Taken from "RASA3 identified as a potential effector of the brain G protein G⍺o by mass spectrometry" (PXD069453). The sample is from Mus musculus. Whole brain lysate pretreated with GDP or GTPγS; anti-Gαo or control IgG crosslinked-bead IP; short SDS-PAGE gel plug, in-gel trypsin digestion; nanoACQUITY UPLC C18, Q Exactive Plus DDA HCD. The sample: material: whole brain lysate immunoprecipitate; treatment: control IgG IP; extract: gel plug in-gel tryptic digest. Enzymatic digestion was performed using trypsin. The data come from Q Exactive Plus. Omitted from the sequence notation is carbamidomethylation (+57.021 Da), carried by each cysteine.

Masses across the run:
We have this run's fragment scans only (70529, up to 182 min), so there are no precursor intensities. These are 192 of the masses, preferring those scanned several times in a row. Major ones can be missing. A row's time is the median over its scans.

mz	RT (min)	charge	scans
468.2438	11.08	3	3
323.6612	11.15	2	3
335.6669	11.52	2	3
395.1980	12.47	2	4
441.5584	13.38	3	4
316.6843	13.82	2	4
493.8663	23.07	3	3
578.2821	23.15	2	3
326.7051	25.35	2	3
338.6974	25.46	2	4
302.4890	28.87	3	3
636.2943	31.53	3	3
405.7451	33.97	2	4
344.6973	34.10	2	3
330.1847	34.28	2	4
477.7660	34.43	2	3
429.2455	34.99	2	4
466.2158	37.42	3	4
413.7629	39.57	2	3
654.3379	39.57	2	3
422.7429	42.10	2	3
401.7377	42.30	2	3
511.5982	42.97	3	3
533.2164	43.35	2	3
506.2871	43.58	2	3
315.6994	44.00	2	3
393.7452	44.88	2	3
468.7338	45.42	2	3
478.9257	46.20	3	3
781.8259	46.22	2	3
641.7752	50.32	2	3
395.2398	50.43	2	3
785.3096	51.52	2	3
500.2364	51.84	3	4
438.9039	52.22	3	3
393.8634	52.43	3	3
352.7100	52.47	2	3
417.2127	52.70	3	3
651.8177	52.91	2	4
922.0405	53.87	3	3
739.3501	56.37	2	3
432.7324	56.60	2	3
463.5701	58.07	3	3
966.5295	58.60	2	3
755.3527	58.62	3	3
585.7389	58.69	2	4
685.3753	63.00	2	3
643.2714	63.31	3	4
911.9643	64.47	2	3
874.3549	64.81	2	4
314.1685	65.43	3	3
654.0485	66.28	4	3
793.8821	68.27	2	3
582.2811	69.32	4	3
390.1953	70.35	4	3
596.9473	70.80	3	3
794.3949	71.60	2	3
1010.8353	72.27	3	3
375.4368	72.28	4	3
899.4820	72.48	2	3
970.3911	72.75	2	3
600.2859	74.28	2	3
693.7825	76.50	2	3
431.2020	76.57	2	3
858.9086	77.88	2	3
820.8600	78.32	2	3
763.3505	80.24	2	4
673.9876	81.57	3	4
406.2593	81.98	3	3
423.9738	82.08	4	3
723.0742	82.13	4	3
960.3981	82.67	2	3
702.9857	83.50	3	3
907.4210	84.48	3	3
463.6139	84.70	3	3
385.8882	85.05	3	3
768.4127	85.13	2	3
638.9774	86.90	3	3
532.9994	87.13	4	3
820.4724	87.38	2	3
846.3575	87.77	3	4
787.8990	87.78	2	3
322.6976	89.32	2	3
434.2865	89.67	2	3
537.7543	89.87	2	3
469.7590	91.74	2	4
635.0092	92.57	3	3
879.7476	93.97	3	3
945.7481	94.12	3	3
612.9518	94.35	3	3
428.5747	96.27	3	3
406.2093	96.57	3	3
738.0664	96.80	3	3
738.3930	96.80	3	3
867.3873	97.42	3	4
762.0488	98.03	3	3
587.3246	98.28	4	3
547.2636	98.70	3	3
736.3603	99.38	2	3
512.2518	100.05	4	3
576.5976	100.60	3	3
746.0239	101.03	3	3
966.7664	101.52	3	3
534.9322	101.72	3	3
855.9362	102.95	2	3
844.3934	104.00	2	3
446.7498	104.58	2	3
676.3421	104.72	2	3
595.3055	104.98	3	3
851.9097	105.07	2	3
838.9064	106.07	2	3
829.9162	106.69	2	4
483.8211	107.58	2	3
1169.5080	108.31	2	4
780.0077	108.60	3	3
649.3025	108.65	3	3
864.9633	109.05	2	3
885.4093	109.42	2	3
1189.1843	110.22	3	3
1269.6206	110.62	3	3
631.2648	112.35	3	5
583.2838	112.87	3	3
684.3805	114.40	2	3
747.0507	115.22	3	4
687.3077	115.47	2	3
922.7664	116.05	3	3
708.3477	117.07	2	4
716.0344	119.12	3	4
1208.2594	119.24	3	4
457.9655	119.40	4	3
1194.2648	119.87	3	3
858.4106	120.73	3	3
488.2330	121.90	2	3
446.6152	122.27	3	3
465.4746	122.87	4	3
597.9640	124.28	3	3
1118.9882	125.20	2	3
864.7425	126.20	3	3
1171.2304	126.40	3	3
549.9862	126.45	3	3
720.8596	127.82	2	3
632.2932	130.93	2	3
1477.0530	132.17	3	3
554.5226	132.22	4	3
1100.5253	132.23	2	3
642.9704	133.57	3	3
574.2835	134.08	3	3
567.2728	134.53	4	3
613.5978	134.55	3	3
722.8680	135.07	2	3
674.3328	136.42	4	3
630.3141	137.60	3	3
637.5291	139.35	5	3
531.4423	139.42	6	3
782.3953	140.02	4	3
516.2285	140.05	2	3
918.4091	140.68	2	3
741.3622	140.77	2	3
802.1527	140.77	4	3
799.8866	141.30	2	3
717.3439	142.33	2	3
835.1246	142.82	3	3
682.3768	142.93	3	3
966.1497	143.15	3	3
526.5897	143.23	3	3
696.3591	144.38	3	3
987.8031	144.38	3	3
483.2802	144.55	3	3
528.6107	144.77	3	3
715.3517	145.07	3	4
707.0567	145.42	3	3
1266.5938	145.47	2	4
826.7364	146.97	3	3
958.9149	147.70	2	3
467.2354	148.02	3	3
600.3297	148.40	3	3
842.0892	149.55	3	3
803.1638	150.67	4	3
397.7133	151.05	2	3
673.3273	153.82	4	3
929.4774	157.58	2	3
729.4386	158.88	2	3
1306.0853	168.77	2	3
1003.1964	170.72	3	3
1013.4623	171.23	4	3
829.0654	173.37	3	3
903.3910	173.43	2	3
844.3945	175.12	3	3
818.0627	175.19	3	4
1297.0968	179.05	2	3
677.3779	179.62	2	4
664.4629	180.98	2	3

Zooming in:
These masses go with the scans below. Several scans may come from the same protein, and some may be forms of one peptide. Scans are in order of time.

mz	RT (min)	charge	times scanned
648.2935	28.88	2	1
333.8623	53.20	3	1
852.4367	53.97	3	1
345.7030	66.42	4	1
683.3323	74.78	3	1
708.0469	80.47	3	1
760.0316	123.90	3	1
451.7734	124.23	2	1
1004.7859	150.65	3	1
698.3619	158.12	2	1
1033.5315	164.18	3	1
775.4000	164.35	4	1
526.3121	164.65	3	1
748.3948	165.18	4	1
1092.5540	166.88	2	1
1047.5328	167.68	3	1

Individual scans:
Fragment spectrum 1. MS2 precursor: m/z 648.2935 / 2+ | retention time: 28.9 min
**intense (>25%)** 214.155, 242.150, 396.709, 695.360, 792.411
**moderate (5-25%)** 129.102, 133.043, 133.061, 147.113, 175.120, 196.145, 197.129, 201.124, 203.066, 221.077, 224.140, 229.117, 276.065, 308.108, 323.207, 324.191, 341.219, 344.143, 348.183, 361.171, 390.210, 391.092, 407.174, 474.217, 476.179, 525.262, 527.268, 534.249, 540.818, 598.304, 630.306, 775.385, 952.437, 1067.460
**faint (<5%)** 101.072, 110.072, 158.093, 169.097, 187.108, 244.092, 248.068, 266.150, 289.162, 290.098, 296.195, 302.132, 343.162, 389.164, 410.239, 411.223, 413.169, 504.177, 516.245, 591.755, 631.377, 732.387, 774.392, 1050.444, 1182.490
Annotation: 110.072 is immonium H, 133.043 is immonium C(cam), 158.093 is y1-NH3, 169.097 is internal-PA, 175.120 is y1, 201.124 is a2, 229.117 is b2, 248.068 is internal-DC-CO, 266.150 is internal-PPA, 276.065 is internal-DC, 289.162 is y2, 344.143 is b3, 348.183 is y6++, 390.210 is y3, 391.092 is internal-DDC, 396.709 is y7++, 476.179 is a4, 504.177 is b4, 527.268 is y4, 591.755 is y10++, 598.304 is y5, 695.360 is y6, 774.392 is y7-H2O, 775.385 is y7-NH3, 792.411 is y7, 952.437 is y8, 1050.444 is y9-NH3, 1067.460 is y9, 1182.490 is y10
Sequence: LDDCPPAHTNR - 0.99

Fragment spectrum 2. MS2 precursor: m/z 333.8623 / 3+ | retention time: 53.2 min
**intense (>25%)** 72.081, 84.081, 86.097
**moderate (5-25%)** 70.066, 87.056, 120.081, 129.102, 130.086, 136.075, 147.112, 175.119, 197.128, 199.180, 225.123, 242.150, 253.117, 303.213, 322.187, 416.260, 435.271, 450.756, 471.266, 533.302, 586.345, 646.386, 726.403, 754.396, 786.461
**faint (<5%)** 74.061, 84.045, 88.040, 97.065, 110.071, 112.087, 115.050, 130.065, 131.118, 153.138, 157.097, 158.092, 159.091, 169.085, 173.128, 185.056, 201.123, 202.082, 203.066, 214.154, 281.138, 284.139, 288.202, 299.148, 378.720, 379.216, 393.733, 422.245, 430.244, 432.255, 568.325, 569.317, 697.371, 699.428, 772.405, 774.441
Annotation: 70.066 is immonium P, 72.081 is immonium V, 74.061 is y1++, 84.081 is immonium K-NH3, 86.097 is immonium L/I, 87.056 is internal-GG-CO, 112.087 is immonium R-NH3, 115.050 is internal-GG, 129.102 is a2, 130.086 is y1-NH3, 147.112 is y1, 157.097 is b2, 159.091 is immonium W, 173.128 is internal-SI-CO, 201.123 is internal-SI, 202.082 is internal-GGS, 284.139 is internal-PW, 393.733 is y6++, 422.245 is y7++, 430.244 is y3, 450.756 is y8++, 569.317 is y4-NH3, 586.345 is y4, 699.428 is y5, 786.461 is y6
Sequence: VGGSIRPWK - 0.99

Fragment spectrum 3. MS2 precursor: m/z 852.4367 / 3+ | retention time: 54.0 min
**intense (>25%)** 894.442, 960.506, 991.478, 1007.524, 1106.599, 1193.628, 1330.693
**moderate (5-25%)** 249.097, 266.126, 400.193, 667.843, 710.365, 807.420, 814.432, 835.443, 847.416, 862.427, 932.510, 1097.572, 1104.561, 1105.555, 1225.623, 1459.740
Annotation: 266.126 is internal-HQ, 400.193 is b3, 710.365 is b6, 807.420 is y6, 847.416 is b7, 894.442 is y7, 932.510 is a8, 960.506 is b8, 1007.524 is y8, 1097.572 is b9, 1106.599 is y9, 1193.628 is y10, 1225.623 is b10, 1330.693 is y11
Sequence: DQRPVNHLHQHSVLSQQTQFR - 0.99

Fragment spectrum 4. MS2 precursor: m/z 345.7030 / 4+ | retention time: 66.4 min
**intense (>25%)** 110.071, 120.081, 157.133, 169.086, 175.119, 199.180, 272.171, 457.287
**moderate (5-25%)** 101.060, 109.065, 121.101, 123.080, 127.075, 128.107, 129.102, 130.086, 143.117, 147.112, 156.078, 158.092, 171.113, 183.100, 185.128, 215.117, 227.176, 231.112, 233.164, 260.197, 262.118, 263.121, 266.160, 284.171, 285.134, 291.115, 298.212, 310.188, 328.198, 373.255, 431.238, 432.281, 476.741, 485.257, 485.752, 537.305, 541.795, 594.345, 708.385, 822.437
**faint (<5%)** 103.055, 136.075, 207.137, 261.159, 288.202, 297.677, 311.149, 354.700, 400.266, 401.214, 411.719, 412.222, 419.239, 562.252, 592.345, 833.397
Annotation: 110.071 is immonium H, 120.081 is immonium F, 157.133 is a2, 158.092 is y1-NH3, 175.119 is y1, 185.128 is b2, 199.180 is internal-IL-CO, 227.176 is internal-IL, 233.164 is internal-IF-CO, 261.159 is internal-IF, 262.118 is internal-FN, 272.171 is y2, 297.677 is y5++, 298.212 is b3, 354.700 is y6++, 400.266 is y3, 411.719 is y7++, 412.222 is y7++ isotope, 457.287 is y4, 476.741 is y8-NH3++, 485.257 is y8++, 541.795 is y9++, 594.345 is y5, 708.385 is y6, 822.437 is y7
Sequence: AILIFNNHGKPR - 0.99

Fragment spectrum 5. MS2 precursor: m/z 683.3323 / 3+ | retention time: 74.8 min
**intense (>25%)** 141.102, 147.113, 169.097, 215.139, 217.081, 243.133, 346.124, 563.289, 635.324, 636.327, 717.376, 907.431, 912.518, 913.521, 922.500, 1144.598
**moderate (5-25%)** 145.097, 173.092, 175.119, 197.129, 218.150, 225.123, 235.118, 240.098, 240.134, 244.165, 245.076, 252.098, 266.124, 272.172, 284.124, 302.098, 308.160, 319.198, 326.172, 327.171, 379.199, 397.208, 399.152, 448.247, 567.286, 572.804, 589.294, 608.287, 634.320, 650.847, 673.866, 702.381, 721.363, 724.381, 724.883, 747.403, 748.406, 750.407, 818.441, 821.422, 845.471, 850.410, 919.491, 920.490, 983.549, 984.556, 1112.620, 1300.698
Annotation: 141.102 is a2, 147.113 is y1, 169.097 is b2, 218.150 is y2, 240.134 is b3, 284.124 is internal-PAD, 302.098 is internal-ADD, 319.198 is y3, 399.152 is internal-PADD, 572.804 is y11++, 650.847 is y13++, 717.376 is y7, 724.381 is y14++, 724.883 is y14++ isotope, 845.471 is y8, 1144.598 is y11, 1300.698 is y13
Sequence: APADDMFGVGNQKPTAETAK - 0.99

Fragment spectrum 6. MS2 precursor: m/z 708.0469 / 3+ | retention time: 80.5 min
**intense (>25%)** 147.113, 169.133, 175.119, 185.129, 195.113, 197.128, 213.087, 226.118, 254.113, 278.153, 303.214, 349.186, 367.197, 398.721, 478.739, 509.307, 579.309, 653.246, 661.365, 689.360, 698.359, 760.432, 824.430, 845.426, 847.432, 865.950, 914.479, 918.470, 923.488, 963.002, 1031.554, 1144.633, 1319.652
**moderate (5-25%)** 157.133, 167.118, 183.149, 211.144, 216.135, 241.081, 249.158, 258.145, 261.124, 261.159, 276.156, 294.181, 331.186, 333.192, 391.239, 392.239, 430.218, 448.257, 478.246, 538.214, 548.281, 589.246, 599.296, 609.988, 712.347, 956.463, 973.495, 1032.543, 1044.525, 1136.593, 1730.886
Annotation: 147.113 is y1, 169.133 is a2, 197.128 is b2, 261.124 is y2-NH3, 278.153 is y2, 294.181 is b3, 391.239 is b4, 509.307 is internal-PPVSK, 609.988 is y17+++, 865.950 is y16++, 914.479 is y17++, 963.002 is y18++, 1319.652 is y12, 1730.886 is y16
Sequence: VPPPPVSKPSFSQHSLASMK picked at isotope +1 - 0.75

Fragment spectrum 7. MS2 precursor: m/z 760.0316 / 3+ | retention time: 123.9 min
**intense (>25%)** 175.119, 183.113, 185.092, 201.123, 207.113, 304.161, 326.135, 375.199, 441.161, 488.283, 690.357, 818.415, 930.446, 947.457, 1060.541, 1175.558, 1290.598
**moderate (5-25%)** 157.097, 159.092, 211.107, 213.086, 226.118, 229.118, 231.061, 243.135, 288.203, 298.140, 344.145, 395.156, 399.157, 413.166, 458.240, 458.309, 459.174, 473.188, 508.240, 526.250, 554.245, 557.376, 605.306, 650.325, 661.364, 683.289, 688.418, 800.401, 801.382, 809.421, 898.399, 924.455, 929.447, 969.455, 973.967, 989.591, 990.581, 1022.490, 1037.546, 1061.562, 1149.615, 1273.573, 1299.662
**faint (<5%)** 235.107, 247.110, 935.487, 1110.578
Annotation: 175.119 is y1, 207.113 is a2, 235.107 is b2, 288.203 is y2, 304.161 is a3, 458.309 is y4, 557.376 is y5, 688.418 is y6, 930.446 is y16++, 973.967 is y17++, 989.591 is y9, 1022.490 is y18++, 1149.615 is y10
Sequence: SFPSPTQCSHCTSLMVGLIR - 0.99

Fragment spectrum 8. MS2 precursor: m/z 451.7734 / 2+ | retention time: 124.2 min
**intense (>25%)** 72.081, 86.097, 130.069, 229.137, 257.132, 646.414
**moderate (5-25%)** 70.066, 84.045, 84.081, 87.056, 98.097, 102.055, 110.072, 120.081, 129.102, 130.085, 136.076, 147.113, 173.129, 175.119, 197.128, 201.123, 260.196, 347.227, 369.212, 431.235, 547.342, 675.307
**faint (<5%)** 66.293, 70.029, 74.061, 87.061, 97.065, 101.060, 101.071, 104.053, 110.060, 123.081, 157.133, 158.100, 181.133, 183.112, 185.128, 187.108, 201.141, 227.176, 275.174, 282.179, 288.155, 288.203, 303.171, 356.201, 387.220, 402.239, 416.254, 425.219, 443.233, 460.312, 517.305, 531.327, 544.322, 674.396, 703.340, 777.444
Annotation: 72.081 is immonium V, 84.081 is immonium K-NH3, 86.097 is immonium L/I, 98.097 is a1, 104.053 is immonium M, 129.102 is y1-H2O, 130.085 is y1-NH3, 147.113 is y1, 173.129 is internal-SI-CO, 183.112 is internal-SI-H2O, 187.108 is internal-VS, 201.123 is internal-SI, 229.137 is a2, 257.132 is b2, 260.196 is y2, 288.155 is internal-SIS, 347.227 is y3, 356.201 is b3, 425.219 is b4-H2O, 431.235 is internal-MVSI, 443.233 is b4, 460.312 is y4, 547.342 is y5, 646.414 is y6, 777.444 is y7
Sequence: [Delta:H(2)C(2)]-VMVSISLK - 0.85

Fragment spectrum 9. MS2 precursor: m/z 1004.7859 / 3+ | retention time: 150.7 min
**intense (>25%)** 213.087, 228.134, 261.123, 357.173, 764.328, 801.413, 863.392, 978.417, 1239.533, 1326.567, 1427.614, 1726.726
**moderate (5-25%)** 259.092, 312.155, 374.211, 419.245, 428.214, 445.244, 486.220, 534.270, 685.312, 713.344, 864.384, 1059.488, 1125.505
Annotation: 213.087 is internal-PD, 228.134 is b2, 261.123 is internal-PY, 312.155 is internal-PDV, 357.173 is b3, 374.211 is internal-PYI, 419.245 is y3, 428.214 is b4, 445.244 is internal-APYI, 486.220 is internal-PDVSS, 534.270 is y4, 764.328 is y6, 801.413 is b7, 863.392 is y7, 978.417 is y8, 1239.533 is y10, 1326.567 is y11, 1427.614 is y12, 1726.726 is y15
Sequence: NLEAPYIPDVSSPSDTSNFDVDDDMLR - 0.99

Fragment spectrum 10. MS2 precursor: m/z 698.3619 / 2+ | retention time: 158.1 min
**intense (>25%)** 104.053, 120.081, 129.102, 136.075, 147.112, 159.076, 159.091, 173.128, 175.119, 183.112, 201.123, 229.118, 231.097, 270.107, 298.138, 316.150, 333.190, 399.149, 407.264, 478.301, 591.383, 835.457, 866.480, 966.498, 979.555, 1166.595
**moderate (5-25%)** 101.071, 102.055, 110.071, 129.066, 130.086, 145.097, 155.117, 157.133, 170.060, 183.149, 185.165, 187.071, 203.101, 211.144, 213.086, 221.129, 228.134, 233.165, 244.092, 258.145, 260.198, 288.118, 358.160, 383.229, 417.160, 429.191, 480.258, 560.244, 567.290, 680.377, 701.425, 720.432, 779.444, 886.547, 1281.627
Annotation: 102.055 is immonium E, 120.081 is immonium F, 129.102 is y1-H2O, 130.086 is y1-NH3, 147.112 is y1, 159.076 is a2, 159.091 is immonium W, 187.071 is b2, 270.107 is b3-H2O, 288.118 is b3, 333.190 is y2, 399.149 is b4-H2O, 417.160 is b4, 480.258 is y3, 567.290 is y4, 680.377 is y5, 779.444 is y6, 866.480 is y7, 979.555 is y8
Sequence: DATEISVLSFWK - 0.99

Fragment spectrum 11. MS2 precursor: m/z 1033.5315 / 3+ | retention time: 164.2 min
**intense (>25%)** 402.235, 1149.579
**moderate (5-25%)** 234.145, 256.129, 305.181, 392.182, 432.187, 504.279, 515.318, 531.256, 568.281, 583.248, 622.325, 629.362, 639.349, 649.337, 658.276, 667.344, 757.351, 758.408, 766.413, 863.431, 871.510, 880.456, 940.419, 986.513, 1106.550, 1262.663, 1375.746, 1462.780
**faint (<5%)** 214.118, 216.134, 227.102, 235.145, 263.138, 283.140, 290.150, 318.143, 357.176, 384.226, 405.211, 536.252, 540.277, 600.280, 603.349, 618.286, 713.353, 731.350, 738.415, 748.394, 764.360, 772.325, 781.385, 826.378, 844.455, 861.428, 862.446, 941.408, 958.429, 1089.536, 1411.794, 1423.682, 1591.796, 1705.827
Annotation: 214.118 is internal-VN, 216.134 is y2-H2O, 227.102 is internal-PE, 234.145 is y2, 235.145 is a2, 256.129 is internal-PAS, 263.138 is b2, 305.181 is y3, 318.143 is internal-PGY, 357.176 is internal-LEN, 384.226 is y4-H2O, 392.182 is internal-LYD, 402.235 is y4, 405.211 is internal-GSFL, 432.187 is internal-PGYN, 515.318 is y5, 531.256 is internal-PGYNV, 536.252 is b5-H2O, 618.286 is internal-PGYNVS, 629.362 is y6, 639.349 is a6, 649.337 is b6-H2O, 667.344 is b6, 738.415 is a7, 758.408 is y7, 766.413 is b7, 862.446 is b8-H2O, 863.431 is b8-NH3, 880.456 is b8, 986.513 is y9, 1106.550 is b10, 1149.579 is y10, 1262.663 is y11, 1375.746 is y12, 1423.682 is b13, 1462.780 is y13, 1705.827 is b16-H2O
Sequence: VYGSFLVNPEPGYNVSLLYDLENLPASK - 0.99

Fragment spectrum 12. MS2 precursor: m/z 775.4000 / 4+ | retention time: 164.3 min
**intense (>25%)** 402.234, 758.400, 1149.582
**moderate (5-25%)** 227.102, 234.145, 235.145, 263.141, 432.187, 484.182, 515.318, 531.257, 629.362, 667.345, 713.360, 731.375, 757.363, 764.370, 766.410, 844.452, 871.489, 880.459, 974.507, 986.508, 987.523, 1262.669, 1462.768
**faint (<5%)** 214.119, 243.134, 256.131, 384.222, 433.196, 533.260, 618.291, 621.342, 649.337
The same neutral mass as scan 11, in a different charge state and at about the same time. The peaks in common include that scan's y4, y5, y6, y7, y9, y10, y11 and y13.
Annotation: 214.119 is internal-VN, 227.102 is internal-PE, 234.145 is y2, 235.145 is a2, 243.134 is internal-LE, 256.131 is internal-PAS, 263.141 is b2, 384.222 is y4-H2O, 402.234 is y4, 432.187 is internal-PGYN, 515.318 is y5, 531.257 is internal-PGYNV, 618.291 is internal-PGYNVS, 629.362 is y6, 649.337 is b6-H2O, 667.345 is b6, 758.400 is y7, 766.410 is b7, 871.489 is y8, 880.459 is b8, 986.508 is y9, 1149.582 is y10, 1262.669 is y11, 1462.768 is y13
Sequence: VYGSFLVNPEPGYNVSLLYDLENLPASK - 0.99

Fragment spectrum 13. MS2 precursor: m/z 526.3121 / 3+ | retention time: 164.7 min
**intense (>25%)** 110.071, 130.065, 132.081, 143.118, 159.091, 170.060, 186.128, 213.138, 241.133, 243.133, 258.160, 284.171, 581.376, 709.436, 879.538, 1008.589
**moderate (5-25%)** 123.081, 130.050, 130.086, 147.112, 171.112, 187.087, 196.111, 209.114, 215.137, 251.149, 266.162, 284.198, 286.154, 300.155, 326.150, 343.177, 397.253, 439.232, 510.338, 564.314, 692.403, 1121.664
Annotation: 110.071 is immonium H, 130.086 is y1-NH3, 143.118 is internal-GI-CO, 147.112 is y1, 159.091 is immonium W, 171.112 is internal-GI, 215.137 is internal-LE-CO, 243.133 is internal-LE, 251.149 is internal-LH, 258.160 is a2, 266.162 is y2-H2O, 284.171 is y2, 284.198 is internal-GIL, 286.154 is b2, 300.155 is internal-LEG, 343.177 is b3, 397.253 is y3, 510.338 is y4, 581.376 is y5, 692.403 is y6-NH3, 709.436 is y6, 879.538 is y8, 1008.589 is y9, 1121.664 is y10
Sequence: WVGILEGLQAILHK - 0.99

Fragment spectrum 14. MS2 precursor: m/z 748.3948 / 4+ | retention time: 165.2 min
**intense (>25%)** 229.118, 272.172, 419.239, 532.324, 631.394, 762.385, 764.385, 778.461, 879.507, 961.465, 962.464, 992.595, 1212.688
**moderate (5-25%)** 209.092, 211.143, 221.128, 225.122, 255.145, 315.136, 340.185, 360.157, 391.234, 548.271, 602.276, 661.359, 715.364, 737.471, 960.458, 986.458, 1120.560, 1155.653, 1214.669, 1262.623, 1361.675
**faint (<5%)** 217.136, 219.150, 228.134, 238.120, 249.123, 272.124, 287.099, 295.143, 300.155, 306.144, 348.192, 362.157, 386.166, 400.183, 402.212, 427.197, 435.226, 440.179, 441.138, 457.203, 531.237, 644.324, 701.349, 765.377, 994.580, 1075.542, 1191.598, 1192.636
Annotation: 209.092 is b2-H2O, 211.143 is internal-PL, 221.128 is internal-TF-CO, 228.134 is internal-NI, 249.123 is internal-TF, 255.145 is y2-NH3, 272.124 is internal-VGD, 272.172 is y2, 287.099 is internal-GDN, 306.144 is b3-H2O, 340.185 is internal-PLE, 348.192 is internal-TFV, 386.166 is internal-VGDN, 400.183 is internal-GDNI, 402.212 is y3-NH3, 419.239 is y3, 435.226 is internal-GYIT, 532.324 is y4, 548.271 is b5-H2O, 631.394 is y5, 661.359 is b6-H2O, 778.461 is y6, 879.507 is y7, 992.595 is y8, 1120.560 is b10-H2O, 1155.653 is y9, 1191.598 is b11-H2O, 1212.688 is y10, 1262.623 is b12-H2O
Sequence: EPPLELKDTDAAVGDNIGYITFVLFPR - 0.90

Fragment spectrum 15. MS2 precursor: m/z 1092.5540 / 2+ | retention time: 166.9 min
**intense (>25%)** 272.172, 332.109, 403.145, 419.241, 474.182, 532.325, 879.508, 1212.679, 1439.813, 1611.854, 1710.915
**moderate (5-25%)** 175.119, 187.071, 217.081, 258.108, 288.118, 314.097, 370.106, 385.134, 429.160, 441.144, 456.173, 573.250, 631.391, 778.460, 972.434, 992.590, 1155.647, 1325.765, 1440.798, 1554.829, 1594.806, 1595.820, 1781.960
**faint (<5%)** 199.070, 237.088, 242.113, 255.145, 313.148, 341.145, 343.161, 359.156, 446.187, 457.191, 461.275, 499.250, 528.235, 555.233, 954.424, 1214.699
Compared with scan 14, this peptide measures about 806.46 Da lighter. Shared peaks include scan 14's y3, y4, y5, y6, y7, y8, y9 and y10.
Annotation: 175.119 is y1, 187.071 is internal-DA, 199.070 is b2-H2O, 217.081 is b2, 255.145 is y2-NH3, 258.108 is internal-DAA, 272.172 is y2, 288.118 is internal-TDA, 314.097 is b3-H2O, 332.109 is b3, 343.161 is internal-DNI, 359.156 is internal-TDAA, 385.134 is b4-H2O, 403.145 is b4, 419.241 is y3, 446.187 is a5, 456.173 is b5-H2O, 461.275 is internal-ITFV, 474.182 is b5, 532.325 is y4, 573.250 is b6, 631.391 is y5, 778.460 is y6, 879.508 is y7, 954.424 is b10-H2O, 972.434 is b10, 992.590 is y8, 1155.647 is y9, 1212.679 is y10, 1325.765 is y11, 1439.813 is y12, 1554.829 is y13, 1611.854 is y14, 1710.915 is y15, 1781.960 is y16
Sequence: DTDAAVGDNIGYITFVLFPR - 0.99

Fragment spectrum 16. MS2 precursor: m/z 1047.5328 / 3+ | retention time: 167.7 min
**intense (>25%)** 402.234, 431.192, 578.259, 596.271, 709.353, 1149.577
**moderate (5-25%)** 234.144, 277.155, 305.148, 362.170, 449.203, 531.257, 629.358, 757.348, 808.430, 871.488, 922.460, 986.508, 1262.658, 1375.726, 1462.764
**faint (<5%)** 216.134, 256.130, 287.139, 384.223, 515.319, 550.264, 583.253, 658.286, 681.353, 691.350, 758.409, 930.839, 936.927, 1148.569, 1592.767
Compared with scan 11, the neutral mass is about 42.00 Da heavier. Recurring here: scan 11's y4, y5, y6, y7, y9, y10, y11 and y13. Moved by the same mass: scan 11's b2 to 305.148, b6 to 709.353, b7 to 808.430, b8 to 922.460, b10 to 1148.569.
Annotation: 216.134 is y2-H2O, 234.144 is y2, 256.130 is internal-PAS, 277.155 is a2, 287.139 is b2-H2O, 305.148 is b2, 362.170 is b3, 384.223 is y4-H2O, 402.234 is y4, 431.192 is b4-H2O, 449.203 is b4, 515.319 is y5, 531.257 is internal-PGYNV, 578.259 is b5-H2O, 596.271 is b5, 629.358 is y6, 658.286 is internal-PEPGYN, 691.350 is b6-H2O, 709.353 is b6, 758.409 is y7, 808.430 is b7, 871.488 is y8, 922.460 is b8, 986.508 is y9, 1148.569 is b10, 1149.577 is y10, 1262.658 is y11, 1462.764 is y13
Sequence: [Acetyl]-VYGSFLVNPEPGYNVSLLYDLENLPASK - 0.90

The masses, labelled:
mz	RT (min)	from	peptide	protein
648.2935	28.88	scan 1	LDDCPPAHTNR	Arhgap21
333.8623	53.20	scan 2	VGGSIRPWK	Arhgap21
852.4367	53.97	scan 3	DQRPVNHLHQHSVLSQQTQFR	Arhgap21
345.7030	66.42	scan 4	AILIFNNHGKPR	Ap3s1
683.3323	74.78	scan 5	APADDMFGVGNQKPTAETAK	Arhgap21
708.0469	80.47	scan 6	VPPPPVSKPSFSQHSLASMK picked at isotope +1 (uncertain)	Arhgap21, if the peptide is right
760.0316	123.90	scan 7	SFPSPTQCSHCTSLMVGLIR	Cdc42bpb
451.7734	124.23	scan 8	[Delta:H(2)C(2)]-VMVSISLK	Arpc2
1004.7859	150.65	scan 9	NLEAPYIPDVSSPSDTSNFDVDDDMLR	Cdc42bpb
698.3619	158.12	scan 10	DATEISVLSFWK	Arhgap21
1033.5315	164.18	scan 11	VYGSFLVNPEPGYNVSLLYDLENLPASK	Arpc2
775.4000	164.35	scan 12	VYGSFLVNPEPGYNVSLLYDLENLPASK	Arpc2
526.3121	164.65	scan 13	WVGILEGLQAILHK	Cdc42bpb
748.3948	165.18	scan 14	EPPLELKDTDAAVGDNIGYITFVLFPR	Arpc2
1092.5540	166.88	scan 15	DTDAAVGDNIGYITFVLFPR	Arpc2
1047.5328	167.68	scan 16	[Acetyl]-VYGSFLVNPEPGYNVSLLYDLENLPASK	Arpc2

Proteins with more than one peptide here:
- Scans 1, 2, 3, 5 and 10: 5 peptides of Rho GTPase-activating protein 21 (Arhgap21, Q6DFV3). These scans cover residues 642-662, 945-953, 1143-1153, 1762-1781 and 1796-1807 of its 1945 residues. Scan 6 may belong here too.
- Scans 7, 9 and 13: 3 peptides of Serine/threonine-protein kinase MRCK beta (Cdc42bpb, Q7TT50). These scans cover residues 352-378, 1033-1052 and 1206-1219 of its 1713 residues.
- Scans 8, 11, 12, 14, 15 and 16: 4 peptides of Actin-related protein 2/3 complex subunit 2 (Arpc2, Q9CVB6). These scans cover residues 55-62, 79-106 and 204-230 of its 300 residues.